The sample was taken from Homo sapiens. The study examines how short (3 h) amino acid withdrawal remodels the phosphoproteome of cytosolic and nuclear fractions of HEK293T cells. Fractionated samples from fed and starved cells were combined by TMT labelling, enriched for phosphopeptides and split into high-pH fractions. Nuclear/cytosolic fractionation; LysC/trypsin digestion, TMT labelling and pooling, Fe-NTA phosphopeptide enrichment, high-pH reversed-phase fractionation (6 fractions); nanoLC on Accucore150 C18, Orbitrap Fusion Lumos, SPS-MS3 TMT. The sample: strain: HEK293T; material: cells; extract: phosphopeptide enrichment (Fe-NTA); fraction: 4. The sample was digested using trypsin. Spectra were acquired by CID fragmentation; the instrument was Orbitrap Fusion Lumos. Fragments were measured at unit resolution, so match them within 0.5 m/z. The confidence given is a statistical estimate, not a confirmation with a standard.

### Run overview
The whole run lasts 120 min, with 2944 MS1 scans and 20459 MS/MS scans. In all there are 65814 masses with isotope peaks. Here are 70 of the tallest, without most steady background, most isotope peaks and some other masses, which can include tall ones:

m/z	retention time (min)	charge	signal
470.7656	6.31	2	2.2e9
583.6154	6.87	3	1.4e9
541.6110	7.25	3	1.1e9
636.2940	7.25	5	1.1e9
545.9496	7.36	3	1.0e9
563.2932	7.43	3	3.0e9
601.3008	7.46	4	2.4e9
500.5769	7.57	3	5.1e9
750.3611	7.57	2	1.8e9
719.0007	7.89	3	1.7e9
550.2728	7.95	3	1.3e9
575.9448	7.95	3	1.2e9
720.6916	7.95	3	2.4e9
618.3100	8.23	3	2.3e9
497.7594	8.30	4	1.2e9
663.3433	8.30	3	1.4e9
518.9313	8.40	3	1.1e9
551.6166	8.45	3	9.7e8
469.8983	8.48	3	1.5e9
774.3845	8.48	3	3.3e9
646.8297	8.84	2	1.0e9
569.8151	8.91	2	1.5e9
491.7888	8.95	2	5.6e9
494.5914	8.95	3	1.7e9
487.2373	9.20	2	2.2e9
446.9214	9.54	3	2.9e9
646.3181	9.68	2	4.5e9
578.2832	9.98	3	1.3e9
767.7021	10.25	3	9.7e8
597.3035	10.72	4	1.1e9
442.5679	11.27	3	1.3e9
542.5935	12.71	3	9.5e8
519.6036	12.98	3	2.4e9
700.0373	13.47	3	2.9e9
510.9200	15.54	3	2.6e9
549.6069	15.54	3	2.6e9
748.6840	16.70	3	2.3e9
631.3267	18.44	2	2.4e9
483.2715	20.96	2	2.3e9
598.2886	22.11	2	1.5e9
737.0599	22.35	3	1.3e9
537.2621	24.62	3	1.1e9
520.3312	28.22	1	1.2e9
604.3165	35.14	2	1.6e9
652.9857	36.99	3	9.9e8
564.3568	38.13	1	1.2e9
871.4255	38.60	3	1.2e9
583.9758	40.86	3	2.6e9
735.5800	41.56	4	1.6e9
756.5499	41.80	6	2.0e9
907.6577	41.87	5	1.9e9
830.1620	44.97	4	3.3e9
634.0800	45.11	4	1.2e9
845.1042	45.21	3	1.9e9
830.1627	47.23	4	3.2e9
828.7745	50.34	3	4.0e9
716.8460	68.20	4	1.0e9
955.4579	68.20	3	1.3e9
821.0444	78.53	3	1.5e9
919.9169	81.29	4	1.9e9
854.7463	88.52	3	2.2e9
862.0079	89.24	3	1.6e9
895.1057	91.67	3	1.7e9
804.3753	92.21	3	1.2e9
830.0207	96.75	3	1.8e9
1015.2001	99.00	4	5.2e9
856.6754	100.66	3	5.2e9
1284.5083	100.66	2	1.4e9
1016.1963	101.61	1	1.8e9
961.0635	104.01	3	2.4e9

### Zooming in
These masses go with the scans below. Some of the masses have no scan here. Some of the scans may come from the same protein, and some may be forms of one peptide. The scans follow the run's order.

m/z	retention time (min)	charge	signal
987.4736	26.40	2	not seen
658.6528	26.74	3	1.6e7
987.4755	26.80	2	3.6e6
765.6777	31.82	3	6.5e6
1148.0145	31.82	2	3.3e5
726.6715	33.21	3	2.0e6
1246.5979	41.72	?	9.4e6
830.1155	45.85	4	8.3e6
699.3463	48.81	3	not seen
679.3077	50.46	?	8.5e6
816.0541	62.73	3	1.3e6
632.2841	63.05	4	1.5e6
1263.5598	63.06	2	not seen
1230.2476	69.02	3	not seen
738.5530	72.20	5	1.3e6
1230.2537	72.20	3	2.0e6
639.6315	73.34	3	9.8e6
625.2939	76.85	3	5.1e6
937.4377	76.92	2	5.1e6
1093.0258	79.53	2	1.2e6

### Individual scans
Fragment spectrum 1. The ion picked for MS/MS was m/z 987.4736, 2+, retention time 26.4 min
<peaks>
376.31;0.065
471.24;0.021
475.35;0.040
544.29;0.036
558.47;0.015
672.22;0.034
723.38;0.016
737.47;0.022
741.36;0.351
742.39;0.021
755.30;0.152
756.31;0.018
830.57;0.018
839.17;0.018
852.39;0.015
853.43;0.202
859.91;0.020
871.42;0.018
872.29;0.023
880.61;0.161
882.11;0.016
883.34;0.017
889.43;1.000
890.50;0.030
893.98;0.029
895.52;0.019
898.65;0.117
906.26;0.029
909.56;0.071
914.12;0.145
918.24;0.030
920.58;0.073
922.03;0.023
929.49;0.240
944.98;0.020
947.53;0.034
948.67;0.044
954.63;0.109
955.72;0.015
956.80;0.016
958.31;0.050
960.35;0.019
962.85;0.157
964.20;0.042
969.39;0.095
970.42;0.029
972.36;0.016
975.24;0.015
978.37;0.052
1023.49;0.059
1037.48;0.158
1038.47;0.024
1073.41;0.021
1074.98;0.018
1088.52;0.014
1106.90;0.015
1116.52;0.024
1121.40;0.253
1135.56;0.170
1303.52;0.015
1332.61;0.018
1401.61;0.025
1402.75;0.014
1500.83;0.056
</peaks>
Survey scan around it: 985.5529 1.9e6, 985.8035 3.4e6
Proposed peptide: [TMT6plex]-LGASNS[Phospho]PGQPNS[Phospho]VK[TMT6plex]
Certainty: 0.98
Competing matches: nothing close
Ions assigned:
mz,ion
376.31,y1
475.35,y2
853.43,y5
1135.56,y8
471.24,b3
1121.40,b9
1332.61,b11
544.29,y3-H3PO4
1037.48,y8-H3PO4
741.36,b6-H3PO4
895.52,b8-H3PO4
1023.49,b9-H3PO4
1401.61,b12-H3PO4
1500.83,b13-H3PO4
978.37,parent-H2O²⁺
742.39,b6-H3PO4 iso1
1402.75,b12-H3PO4 iso1

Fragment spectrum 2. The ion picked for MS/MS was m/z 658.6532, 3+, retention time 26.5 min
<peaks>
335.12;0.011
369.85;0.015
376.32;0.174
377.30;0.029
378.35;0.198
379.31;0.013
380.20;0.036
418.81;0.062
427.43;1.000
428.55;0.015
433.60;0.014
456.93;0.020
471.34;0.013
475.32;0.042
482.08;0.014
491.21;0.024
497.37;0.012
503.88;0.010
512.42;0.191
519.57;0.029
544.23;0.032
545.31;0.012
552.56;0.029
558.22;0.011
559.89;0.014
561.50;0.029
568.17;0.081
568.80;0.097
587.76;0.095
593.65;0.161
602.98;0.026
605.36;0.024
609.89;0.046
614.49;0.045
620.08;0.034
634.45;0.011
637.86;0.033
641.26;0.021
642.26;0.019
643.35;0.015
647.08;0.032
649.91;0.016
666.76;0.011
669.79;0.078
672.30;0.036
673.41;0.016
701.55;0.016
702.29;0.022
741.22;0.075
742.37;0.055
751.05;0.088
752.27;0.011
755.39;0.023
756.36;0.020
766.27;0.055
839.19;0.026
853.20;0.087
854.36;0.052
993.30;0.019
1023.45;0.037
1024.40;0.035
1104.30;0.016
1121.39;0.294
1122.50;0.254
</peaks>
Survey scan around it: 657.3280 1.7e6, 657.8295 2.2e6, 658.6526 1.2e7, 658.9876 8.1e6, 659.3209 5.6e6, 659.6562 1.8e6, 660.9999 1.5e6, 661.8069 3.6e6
The same neutral mass as scan 1, in a different charge state and at about the same time. The peaks in common include that scan's b9, y1, y2 and y5.
Proposed peptide: [TMT6plex]-LGASNS[Phospho]PGQPNS[Phospho]VK[TMT6plex]
Certainty: 0.98
Competing matches: nothing close
Ions assigned:
mz,ion
376.32,y1
475.32,y2
853.20,y5
427.43,y5²⁺
491.21,y6²⁺
568.17,y8²⁺
672.30,b5
839.19,b6
1121.39,b9
609.89,b10²⁺
544.23,y3-H3PO4
755.39,y5-H3PO4
378.35,y5-H3PO4²⁺
602.98,y9-H3PO4²⁺
1023.45,b9-H3PO4
512.42,b9-H3PO4²⁺
751.05,b13-H3PO4²⁺
377.30,y1 iso1
545.31,y3-H3PO4 iso1
673.41,b5 iso1
854.36,y5 iso1
1122.50,b9 iso1

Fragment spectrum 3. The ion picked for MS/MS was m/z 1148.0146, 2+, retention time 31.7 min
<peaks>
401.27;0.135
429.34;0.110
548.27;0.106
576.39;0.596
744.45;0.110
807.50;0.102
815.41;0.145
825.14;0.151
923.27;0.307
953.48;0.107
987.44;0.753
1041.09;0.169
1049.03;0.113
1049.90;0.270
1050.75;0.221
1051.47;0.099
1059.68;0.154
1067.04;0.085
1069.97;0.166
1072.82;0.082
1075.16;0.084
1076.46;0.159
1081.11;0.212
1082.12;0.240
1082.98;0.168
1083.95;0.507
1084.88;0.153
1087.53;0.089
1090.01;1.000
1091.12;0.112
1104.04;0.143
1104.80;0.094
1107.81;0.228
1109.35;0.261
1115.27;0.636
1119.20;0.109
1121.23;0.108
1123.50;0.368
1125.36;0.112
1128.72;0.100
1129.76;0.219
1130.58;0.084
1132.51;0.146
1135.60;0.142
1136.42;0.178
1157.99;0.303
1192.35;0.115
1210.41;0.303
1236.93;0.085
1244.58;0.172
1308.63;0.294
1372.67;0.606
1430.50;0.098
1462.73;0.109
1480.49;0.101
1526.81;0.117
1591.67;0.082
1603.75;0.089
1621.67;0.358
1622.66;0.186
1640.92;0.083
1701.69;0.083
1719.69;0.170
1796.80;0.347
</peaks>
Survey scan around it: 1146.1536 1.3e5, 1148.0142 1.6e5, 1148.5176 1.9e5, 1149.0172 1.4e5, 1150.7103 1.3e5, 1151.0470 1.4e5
Proposed peptide: [TMT6plex]-AGAFPAAGDAGEGAPGGGSS[Phospho]PER
Certainty: 0.90
Competing matches: [TMT6plex]-AGAFPAAGDAGEGAPGGGS[Phospho]SPER - 0.10
These differ only in where the modification sits.
Ions assigned, assuming the first:
mz,ion
923.27,y9
1051.47,y11
1308.63,y14
1480.49,y16
1719.69,y19
429.34,b3
576.39,b4
744.45,b6
815.41,b7
987.44,b9
1115.27,b11
1244.58,b12
1372.67,b14
1526.81,b16
1640.92,b18
953.48,y11-H3PO4
1210.41,y14-H3PO4
1621.67,y19-H3PO4
1701.69,y19-H2O
1796.80,b20-H3PO4
548.27,a4
401.27,y3 or a3

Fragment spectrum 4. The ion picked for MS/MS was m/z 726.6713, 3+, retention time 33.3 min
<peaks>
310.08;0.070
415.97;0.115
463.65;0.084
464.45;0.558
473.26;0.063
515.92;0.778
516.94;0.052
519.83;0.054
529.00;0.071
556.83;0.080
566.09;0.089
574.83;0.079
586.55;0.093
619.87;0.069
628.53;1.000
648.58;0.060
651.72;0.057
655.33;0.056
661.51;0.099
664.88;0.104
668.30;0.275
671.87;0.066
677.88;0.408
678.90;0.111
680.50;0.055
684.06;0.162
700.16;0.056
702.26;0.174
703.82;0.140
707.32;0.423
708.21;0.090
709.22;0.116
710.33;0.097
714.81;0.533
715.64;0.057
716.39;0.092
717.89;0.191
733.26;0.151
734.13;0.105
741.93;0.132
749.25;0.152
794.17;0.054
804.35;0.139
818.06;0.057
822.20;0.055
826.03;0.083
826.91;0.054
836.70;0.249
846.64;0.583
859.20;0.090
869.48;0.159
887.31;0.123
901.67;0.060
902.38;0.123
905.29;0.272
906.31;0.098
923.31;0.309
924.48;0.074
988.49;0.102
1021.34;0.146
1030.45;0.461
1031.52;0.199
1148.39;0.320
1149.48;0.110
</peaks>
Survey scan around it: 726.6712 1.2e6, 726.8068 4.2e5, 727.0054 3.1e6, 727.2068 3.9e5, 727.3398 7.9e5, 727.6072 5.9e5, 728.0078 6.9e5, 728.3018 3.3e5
Proposed peptide: [TMT6plex]-SS[Phospho]PPASSPQPEAPTSSWR
Certainty: 0.80
Competing matches: nothing close
Ions assigned:
mz,ion
733.26,y6
804.35,y7
1030.45,y9
515.92,y9²⁺
628.53,y11²⁺
671.87,y12²⁺
749.25,b5
923.31,b7
1148.39,b9
822.20,b14²⁺
741.93,y14-H2O²⁺
905.29,b7-H2O
906.31,b7-H2O iso1
924.48,b7 iso1
1031.52,y9 iso1
1149.48,b9 iso1

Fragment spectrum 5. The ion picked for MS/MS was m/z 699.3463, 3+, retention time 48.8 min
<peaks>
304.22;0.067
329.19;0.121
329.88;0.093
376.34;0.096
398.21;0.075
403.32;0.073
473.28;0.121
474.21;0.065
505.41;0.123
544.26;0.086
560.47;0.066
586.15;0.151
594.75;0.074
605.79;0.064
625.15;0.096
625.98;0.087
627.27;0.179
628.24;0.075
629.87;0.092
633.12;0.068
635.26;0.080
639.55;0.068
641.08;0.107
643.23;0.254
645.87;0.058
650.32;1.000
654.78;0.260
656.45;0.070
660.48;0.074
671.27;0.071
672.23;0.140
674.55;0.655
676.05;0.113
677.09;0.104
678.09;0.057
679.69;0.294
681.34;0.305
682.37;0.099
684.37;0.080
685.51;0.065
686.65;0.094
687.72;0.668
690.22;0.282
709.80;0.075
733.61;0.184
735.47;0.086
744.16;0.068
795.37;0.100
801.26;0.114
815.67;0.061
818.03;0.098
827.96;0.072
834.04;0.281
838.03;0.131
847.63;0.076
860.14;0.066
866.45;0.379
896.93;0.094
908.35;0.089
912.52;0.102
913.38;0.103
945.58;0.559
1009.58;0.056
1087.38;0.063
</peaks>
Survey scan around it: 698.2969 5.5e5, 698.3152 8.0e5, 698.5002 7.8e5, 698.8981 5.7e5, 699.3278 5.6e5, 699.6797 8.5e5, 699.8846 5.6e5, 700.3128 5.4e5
Proposed peptide: [TMT6plex]-ATPGAPALTSM[Oxidation]T[Phospho]PTAVER
Certainty: 0.90
Competing matches: [TMT6plex]-ATPGAPALTS[Phospho]M[Oxidation]TPTAVER - 0.10
These differ only in where the modification sits.
Ions assigned, assuming the first:
mz,ion
304.22,y2
403.32,y3
672.23,y6
1087.38,y9
544.26,y9²⁺
594.75,y10²⁺
735.47,y13²⁺
627.27,b5
795.37,b7
908.35,b8
1009.58,b9
505.41,b9²⁺
896.93,b16²⁺
912.52,b17-H3PO4²⁺
686.65,y12²⁺ or y13-H3PO4²⁺
628.24,b5 iso1

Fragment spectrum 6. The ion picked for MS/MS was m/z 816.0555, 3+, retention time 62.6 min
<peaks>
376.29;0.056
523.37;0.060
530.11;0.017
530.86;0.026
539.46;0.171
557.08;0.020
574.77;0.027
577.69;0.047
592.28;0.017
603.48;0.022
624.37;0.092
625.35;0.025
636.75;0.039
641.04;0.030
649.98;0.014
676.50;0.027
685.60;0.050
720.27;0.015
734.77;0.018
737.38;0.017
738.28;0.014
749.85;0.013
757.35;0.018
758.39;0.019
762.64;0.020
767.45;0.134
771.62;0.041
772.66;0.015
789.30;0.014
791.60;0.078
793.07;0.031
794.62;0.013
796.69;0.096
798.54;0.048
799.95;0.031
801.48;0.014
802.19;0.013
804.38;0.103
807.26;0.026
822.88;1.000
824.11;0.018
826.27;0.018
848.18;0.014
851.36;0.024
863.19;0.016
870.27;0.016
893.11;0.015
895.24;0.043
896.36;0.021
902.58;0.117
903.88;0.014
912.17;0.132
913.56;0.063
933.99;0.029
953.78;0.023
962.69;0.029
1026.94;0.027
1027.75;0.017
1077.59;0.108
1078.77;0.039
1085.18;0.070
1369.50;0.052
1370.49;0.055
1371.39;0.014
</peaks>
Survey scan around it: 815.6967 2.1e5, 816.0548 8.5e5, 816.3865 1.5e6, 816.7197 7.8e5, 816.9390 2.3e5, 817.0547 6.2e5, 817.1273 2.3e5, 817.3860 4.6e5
Proposed peptide: [TMT6plex]-S[Phospho]QDADSPGSSGAPENLTFK[TMT6plex]
Certainty: 0.60
Competing matches: [TMT6plex]-SQDADS[Phospho]PGSSGAPENLTFK[TMT6plex] - 0.35
These differ only in where the modification sits.
Ions assigned, assuming the first:
mz,ion
376.29,y1
523.37,y2
624.37,y3
1077.59,y7
539.46,y7²⁺
574.77,y8²⁺
603.48,y9²⁺
767.45,y13²⁺
577.69,b9²⁺
1369.50,b12
798.54,b14²⁺
912.17,b16²⁺
913.56,b17-H3PO4²⁺
1026.94,b18-H2O²⁺
625.35,y3 iso1
1078.77,y7 iso1
1370.49,b12 iso1

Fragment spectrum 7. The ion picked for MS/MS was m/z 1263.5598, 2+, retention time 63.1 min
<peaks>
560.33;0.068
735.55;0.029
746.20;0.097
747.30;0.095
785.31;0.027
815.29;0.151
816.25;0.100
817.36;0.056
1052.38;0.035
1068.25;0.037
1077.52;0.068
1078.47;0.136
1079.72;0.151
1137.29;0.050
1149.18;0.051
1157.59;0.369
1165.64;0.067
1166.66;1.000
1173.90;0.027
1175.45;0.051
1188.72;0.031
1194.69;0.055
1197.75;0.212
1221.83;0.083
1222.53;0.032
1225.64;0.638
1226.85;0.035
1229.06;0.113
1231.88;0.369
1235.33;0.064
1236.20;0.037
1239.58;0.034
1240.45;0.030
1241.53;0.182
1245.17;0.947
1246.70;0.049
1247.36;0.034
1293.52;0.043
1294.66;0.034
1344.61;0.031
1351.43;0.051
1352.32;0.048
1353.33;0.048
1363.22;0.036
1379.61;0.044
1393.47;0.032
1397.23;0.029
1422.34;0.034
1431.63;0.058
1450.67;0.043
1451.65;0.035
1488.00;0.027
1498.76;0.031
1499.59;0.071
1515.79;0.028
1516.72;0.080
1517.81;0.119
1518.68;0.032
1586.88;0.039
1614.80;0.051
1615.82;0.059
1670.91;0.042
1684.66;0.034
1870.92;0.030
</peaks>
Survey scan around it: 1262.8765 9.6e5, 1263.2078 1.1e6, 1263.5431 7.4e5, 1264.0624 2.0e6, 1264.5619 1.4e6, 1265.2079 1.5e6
Proposed peptide: [TMT6plex]-SQDADS[Phospho]PGSSGAPENLT[Phospho]FK[TMT6plex]
Certainty: 0.75
Competing matches: nothing close
Ions assigned:
mz,ion
1157.59,y7
1516.72,y12
560.33,b3
746.20,b5
1241.53,b10
1498.76,y12-H2O
1515.79,y13-H3PO4
815.29,b6-H3PO4
816.25,b6-H3PO4 iso1

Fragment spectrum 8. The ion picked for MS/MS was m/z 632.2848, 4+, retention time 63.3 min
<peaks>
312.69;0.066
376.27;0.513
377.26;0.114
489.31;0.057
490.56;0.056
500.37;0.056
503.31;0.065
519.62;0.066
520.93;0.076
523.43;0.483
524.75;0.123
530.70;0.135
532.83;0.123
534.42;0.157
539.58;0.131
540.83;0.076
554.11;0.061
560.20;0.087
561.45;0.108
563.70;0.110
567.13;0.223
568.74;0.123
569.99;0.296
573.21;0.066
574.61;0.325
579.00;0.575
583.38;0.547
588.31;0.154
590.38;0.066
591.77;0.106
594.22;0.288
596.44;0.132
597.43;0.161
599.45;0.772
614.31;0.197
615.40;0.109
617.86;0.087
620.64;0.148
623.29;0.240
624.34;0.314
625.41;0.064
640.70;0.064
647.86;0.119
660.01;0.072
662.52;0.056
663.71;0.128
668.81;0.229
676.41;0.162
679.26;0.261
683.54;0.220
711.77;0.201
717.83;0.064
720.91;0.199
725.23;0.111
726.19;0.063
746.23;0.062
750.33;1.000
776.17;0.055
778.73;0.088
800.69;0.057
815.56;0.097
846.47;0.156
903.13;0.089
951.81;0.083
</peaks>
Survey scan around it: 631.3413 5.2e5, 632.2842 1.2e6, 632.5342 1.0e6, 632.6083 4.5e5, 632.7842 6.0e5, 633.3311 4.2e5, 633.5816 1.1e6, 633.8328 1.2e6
Proposed peptide: [TMT6plex]-SQDADS[Phospho]PGS[Phospho]SGAPENLTFK[TMT6plex]
Certainty: 0.80
Competing matches: [TMT6plex]-SQDADS[Phospho]PGSS[Phospho]GAPENLTFK[TMT6plex] - 0.15
These differ only in where the modification sits.
Ions assigned, assuming the first:
mz,ion
376.27,y1
523.43,y2
624.34,y3
312.69,y3²⁺
560.20,b3
746.23,b5
617.86,b9²⁺
951.81,b16²⁺
614.31,b4-NH3
568.74,b9-H3PO4²⁺
640.70,b11-H3PO4²⁺
676.41,b12-H3PO4²⁺
846.47,b15-H3PO4²⁺
903.13,b16-H3PO4²⁺
725.23,b12²⁺ or b13-H3PO4²⁺
377.26,y1 iso1
625.41,y3 iso1

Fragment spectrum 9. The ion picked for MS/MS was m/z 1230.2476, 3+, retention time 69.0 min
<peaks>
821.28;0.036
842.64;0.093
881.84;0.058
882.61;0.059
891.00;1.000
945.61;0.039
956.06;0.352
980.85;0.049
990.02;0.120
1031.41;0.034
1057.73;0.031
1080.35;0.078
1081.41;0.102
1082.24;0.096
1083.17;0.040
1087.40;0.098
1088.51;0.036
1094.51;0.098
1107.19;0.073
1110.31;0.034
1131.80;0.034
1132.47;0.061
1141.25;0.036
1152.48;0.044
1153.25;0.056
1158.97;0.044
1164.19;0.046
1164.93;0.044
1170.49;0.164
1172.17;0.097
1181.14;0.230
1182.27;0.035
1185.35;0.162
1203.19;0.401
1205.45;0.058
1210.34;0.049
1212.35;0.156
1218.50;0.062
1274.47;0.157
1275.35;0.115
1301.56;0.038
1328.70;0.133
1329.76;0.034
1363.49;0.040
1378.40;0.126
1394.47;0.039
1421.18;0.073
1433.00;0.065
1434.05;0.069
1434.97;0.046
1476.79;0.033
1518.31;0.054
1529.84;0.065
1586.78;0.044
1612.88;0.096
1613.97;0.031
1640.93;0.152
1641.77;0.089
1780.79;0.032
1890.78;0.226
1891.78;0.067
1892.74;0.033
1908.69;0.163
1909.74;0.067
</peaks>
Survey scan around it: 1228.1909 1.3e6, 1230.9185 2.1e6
Proposed peptide: [TMT6plex]-APVSSTESVIQSNT[Phospho]PTPPPSQPLNETAEEESR
Certainty: 0.65
Competing matches: [TMT6plex]-APVSSTESVIQSNTPT[Phospho]PPPSQPLNETAEEESR - 0.20
These differ only in where the modification sits.
Ions assigned, assuming the first:
mz,ion
821.28,y7
1274.47,y11
1586.78,y14
842.64,y15²⁺
1780.79,y16
891.00,y16²⁺
990.02,y18²⁺
1080.35,y19²⁺
1181.14,y21²⁺
1301.56,y23²⁺
1394.47,y25²⁺
1087.40,b9
1328.70,b11
1529.84,b13
1908.69,b16
1031.41,y19-H3PO4²⁺
1612.88,b14-H3PO4
1890.78,b16-H2O
1158.97,b21-H3PO4²⁺
1640.93,b29-H2O²⁺
1275.35,y11 iso1
1329.76,b11 iso1
1613.97,b14-H3PO4 iso1
1909.74,b16 iso1

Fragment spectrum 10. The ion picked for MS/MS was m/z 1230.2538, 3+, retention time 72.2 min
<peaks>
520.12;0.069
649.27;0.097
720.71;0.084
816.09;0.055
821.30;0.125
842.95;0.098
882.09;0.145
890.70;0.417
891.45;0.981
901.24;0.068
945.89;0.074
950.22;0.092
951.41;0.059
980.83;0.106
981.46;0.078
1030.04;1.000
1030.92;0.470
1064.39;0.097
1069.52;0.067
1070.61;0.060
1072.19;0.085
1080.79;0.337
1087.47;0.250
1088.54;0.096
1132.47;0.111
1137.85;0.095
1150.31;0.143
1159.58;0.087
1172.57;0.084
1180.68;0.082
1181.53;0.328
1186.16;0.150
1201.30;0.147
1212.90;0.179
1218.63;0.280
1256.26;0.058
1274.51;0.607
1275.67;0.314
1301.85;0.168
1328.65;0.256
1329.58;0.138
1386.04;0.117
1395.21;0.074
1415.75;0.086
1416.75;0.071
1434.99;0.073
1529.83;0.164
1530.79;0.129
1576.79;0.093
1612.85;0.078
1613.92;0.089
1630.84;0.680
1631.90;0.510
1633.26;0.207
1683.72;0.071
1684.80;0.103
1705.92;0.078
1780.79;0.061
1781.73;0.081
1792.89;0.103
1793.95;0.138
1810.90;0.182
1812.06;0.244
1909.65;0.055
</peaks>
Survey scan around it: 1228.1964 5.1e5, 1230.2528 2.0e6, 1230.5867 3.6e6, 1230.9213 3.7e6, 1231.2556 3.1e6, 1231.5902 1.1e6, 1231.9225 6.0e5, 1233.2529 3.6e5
Proposed peptide: [TMT6plex]-APVSSTESVIQSNTPT[Phospho]PPPSQPLNETAEEESR
Certainty: 0.95
Competing matches: nothing close
Ions assigned:
mz,ion
520.12,y4
649.27,y5
821.30,y7
950.22,y8
1064.39,y9
1274.51,y11
1683.72,y15
1780.79,y16
890.70,y16²⁺
1030.04,y18²⁺
1080.79,y19²⁺
1137.85,y20²⁺
1301.85,y23²⁺
901.24,b7
1087.47,b9
1328.65,b11
1415.75,b12
1529.83,b13
1630.84,b14
816.09,b14²⁺
1434.99,b25²⁺
882.09,y16-H2O²⁺
1069.52,b9-H2O
1612.85,b14-H2O
1810.90,b16-H3PO4
945.89,b16-H2O²⁺
1159.58,b21-H3PO4²⁺ or y10-H2O
951.41,y8 iso1
1088.54,b9 iso1
1275.67,y11 iso1
1329.58,b11 iso1
1416.75,b12 iso1
1530.79,b13 iso1
1631.90,b14 iso1
1781.73,y16 iso1
1812.06,b16-H3PO4 iso1

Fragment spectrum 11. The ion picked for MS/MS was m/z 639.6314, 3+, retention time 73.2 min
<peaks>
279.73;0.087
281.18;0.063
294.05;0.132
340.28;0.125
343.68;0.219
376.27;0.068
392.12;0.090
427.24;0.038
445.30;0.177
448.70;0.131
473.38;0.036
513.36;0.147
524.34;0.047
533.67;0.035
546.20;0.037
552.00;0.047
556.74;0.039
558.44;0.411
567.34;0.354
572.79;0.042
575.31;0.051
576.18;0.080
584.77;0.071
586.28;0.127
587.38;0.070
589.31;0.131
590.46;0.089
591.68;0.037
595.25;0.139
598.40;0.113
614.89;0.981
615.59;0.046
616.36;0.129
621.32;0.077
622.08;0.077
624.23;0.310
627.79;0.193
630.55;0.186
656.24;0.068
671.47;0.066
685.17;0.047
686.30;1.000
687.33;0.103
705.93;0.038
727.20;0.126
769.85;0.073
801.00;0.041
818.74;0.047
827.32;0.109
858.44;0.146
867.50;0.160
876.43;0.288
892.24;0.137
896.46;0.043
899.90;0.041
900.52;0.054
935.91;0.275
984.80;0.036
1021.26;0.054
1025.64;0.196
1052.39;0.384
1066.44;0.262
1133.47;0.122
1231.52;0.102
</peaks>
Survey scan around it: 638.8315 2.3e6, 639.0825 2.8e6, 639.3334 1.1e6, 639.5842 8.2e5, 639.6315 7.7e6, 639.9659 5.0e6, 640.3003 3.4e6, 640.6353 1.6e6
Proposed peptide: [TMT6plex]-TNLQPLESTQS[Phospho]QDF
Certainty: 0.80
Competing matches: [TMT6plex]-TNLQPLEST[Phospho]QSQDF - 0.15; [TMT6plex]-TNLQPLES[Phospho]TQSQDF - 0.05
These differ only in where the modification sits.
Ions assigned, assuming the first:
mz,ion
281.18,y2
576.18,y4
892.24,y7
1021.26,y8
1231.52,y10
445.30,b2
558.44,b3
686.30,b4
896.46,b6
1025.64,b7
513.36,b7²⁺
876.43,b13²⁺
1133.47,y10-H3PO4
427.24,b2-H2O
598.40,b9-H2O²⁺
705.93,b11-H3PO4²⁺
769.85,b12-H3PO4²⁺
827.32,b13-H3PO4²⁺
867.50,b13-H2O²⁺
392.12,y3-NH3 or b5²⁺
687.33,b4 iso1

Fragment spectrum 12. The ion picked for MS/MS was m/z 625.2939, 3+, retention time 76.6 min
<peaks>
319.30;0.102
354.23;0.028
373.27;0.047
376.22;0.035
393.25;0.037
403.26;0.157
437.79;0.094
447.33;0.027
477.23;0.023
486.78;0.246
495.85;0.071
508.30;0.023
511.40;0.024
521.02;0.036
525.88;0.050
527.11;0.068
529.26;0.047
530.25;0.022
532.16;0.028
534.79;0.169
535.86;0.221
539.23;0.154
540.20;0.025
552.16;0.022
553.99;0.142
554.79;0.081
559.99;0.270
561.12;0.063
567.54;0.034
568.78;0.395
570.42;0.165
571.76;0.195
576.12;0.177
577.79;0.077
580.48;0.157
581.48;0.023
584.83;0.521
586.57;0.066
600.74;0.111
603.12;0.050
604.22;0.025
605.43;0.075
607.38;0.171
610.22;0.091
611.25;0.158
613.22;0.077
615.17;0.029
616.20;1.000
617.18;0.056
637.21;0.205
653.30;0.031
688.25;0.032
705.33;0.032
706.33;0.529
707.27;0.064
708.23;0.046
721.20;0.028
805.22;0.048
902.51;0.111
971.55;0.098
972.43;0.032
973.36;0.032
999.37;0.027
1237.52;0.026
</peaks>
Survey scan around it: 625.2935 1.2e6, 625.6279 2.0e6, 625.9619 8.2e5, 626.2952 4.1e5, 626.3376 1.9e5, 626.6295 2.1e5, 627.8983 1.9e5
Proposed peptide: [TMT6plex]-IDFTPVS[Phospho]PAPS[Phospho]PTR
Certainty: 0.95
Competing matches: nothing close
Ions assigned:
mz,ion
373.27,y3
637.21,y5
319.30,y5²⁺
805.22,y7
403.26,y7²⁺
486.78,y8²⁺
584.83,y10²⁺
605.43,b3
706.33,b4
902.51,b6
1237.52,b9
539.23,y5-H3PO4
437.79,y8-H3PO4²⁺
973.36,y9-H3PO4
688.25,b4-H2O
971.55,b7-H3PO4
534.79,b8-H3PO4²⁺
570.42,b9-H3PO4²⁺
610.22,y6-H3PO4 or b9-H2O²⁺

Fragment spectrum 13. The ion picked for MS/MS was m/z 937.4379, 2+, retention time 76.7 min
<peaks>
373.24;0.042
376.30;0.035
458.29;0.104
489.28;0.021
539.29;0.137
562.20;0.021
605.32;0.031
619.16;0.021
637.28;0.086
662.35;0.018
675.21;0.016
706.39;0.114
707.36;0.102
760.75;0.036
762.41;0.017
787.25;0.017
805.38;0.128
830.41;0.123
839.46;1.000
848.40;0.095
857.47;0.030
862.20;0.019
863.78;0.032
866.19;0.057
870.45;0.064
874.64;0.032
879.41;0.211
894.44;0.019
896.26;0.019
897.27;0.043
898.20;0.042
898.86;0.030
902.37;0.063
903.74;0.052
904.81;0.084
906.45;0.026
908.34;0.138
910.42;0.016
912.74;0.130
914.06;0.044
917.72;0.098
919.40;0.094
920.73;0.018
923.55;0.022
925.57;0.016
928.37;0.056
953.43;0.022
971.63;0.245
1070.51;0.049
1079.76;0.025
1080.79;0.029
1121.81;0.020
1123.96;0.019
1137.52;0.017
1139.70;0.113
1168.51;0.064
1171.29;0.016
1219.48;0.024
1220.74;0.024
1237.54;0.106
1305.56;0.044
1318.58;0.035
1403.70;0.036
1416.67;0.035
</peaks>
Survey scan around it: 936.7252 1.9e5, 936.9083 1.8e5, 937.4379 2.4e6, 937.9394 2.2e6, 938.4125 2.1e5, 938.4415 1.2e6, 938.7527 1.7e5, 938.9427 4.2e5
Same neutral mass as scan 12, in a different charge state and at about the same time. The peaks in common include that scan's b3, b4, b9, y3, y5 and y7.
Proposed peptide: [TMT6plex]-IDFTPVS[Phospho]PAPS[Phospho]PTR
Certainty: 0.98
Competing matches: nothing close
Ions assigned:
mz,ion
373.24,y3
637.28,y5
805.38,y7
1168.51,y10
1416.67,y12
458.29,b2
605.32,b3
706.39,b4
1237.54,b9
539.29,y5-H3PO4
1070.51,y10-H3PO4
1318.58,y12-H3PO4
971.63,b7-H3PO4
1139.70,b9-H3PO4
1403.70,b11-H3PO4

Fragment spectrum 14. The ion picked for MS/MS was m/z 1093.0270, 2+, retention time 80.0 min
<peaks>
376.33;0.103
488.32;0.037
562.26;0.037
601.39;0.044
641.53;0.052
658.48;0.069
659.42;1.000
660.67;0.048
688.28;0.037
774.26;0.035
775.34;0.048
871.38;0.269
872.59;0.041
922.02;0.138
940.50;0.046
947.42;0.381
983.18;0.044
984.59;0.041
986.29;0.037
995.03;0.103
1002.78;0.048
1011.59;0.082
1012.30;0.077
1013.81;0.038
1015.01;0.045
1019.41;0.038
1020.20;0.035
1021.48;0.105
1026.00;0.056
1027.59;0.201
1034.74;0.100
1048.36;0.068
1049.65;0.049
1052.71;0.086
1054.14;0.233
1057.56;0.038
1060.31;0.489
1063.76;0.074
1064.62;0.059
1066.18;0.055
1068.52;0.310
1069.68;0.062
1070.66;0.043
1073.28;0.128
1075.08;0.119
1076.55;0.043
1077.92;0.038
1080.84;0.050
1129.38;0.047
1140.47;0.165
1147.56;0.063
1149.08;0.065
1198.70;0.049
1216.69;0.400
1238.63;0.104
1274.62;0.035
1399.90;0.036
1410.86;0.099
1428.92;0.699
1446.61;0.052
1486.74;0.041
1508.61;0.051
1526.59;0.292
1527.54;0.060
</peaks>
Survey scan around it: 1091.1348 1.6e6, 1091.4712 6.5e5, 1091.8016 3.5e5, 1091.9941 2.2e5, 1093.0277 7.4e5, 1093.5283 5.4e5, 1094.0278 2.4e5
Proposed peptide: [TMT6plex]-EELSSGDSLS[Phospho]PDPWK[TMT6plex]
Certainty: 0.98
Competing matches: nothing close
Ions assigned:
mz,ion
376.33,y1
562.26,y2
659.42,y3
774.26,y4
871.38,y5
1238.63,y8
1410.86,y10
488.32,b2
601.39,b3
688.28,b4
775.34,b5
947.42,b7
1034.74,b8
1147.56,b9
1526.59,b12
641.53,y3-H2O
940.50,y6-H3PO4
1021.48,y6-NH3
1140.47,y8-H3PO4
1399.90,y11-H3PO4
1486.74,y12-H3PO4
1216.69,b10-H3PO4
1428.92,b12-H3PO4
1508.61,b12-H2O
1527.54,b12 iso1

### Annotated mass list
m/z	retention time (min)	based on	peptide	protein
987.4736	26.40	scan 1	[TMT6plex]-LGASNS[Phospho]PGQPNS[Phospho]VK[TMT6plex]	RBM25
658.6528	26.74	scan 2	[TMT6plex]-LGASNS[Phospho]PGQPNS[Phospho]VK[TMT6plex]	RBM25
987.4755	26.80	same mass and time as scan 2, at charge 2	[TMT6plex]-LGASNS[Phospho]PGQPNS[Phospho]VK[TMT6plex]	RBM25
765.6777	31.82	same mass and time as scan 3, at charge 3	[TMT6plex]-AGAFPAAGDAGEGAPGGGSS[Phospho]PER (site uncertain)	PROSER2
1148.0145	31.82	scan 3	[TMT6plex]-AGAFPAAGDAGEGAPGGGSS[Phospho]PER (site uncertain)	PROSER2
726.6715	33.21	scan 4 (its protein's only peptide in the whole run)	[TMT6plex]-SS[Phospho]PPASSPQPEAPTSSWR (uncertain)	GRK6, if the peptide is right (rests on one peptide)
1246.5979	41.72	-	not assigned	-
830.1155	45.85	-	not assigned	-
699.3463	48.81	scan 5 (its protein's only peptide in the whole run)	[TMT6plex]-ATPGAPALTSM[Oxidation]T[Phospho]PTAVER (site uncertain)	HIRA (rests on one peptide)
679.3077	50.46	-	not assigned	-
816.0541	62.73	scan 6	[TMT6plex]-S[Phospho]QDADSPGSSGAPENLTFK[TMT6plex] (site uncertain)	AFDN
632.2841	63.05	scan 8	[TMT6plex]-SQDADS[Phospho]PGS[Phospho]SGAPENLTFK[TMT6plex] (site uncertain)	AFDN
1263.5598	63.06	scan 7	[TMT6plex]-SQDADS[Phospho]PGSSGAPENLT[Phospho]FK[TMT6plex] (uncertain)	AFDN, if the peptide is right
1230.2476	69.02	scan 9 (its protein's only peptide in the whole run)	[TMT6plex]-APVSSTESVIQSNT[Phospho]PTPPPSQPLNETAEEESR (site uncertain)	EML4 (rests on one peptide)
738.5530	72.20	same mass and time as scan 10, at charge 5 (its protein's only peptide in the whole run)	[TMT6plex]-APVSSTESVIQSNTPT[Phospho]PPPSQPLNETAEEESR	EML4 (rests on one peptide)
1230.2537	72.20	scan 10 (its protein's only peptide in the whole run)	[TMT6plex]-APVSSTESVIQSNTPT[Phospho]PPPSQPLNETAEEESR	EML4 (rests on one peptide)
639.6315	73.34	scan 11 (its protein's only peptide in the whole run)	[TMT6plex]-TNLQPLESTQS[Phospho]QDF (site uncertain)	GINS2 (rests on one peptide)
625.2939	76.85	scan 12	[TMT6plex]-IDFTPVS[Phospho]PAPS[Phospho]PTR	PABIR2
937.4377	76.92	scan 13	[TMT6plex]-IDFTPVS[Phospho]PAPS[Phospho]PTR	PABIR2
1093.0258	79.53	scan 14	[TMT6plex]-EELSSGDSLS[Phospho]PDPWK[TMT6plex]	AFDN

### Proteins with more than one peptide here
- Scans 6, 8 and 14: 2 peptides of Afadin (AFDN, P55196). These scans cover residues 1503-1517 and 1774-1792 of its 1824 residues. Scan 7 may belong here too.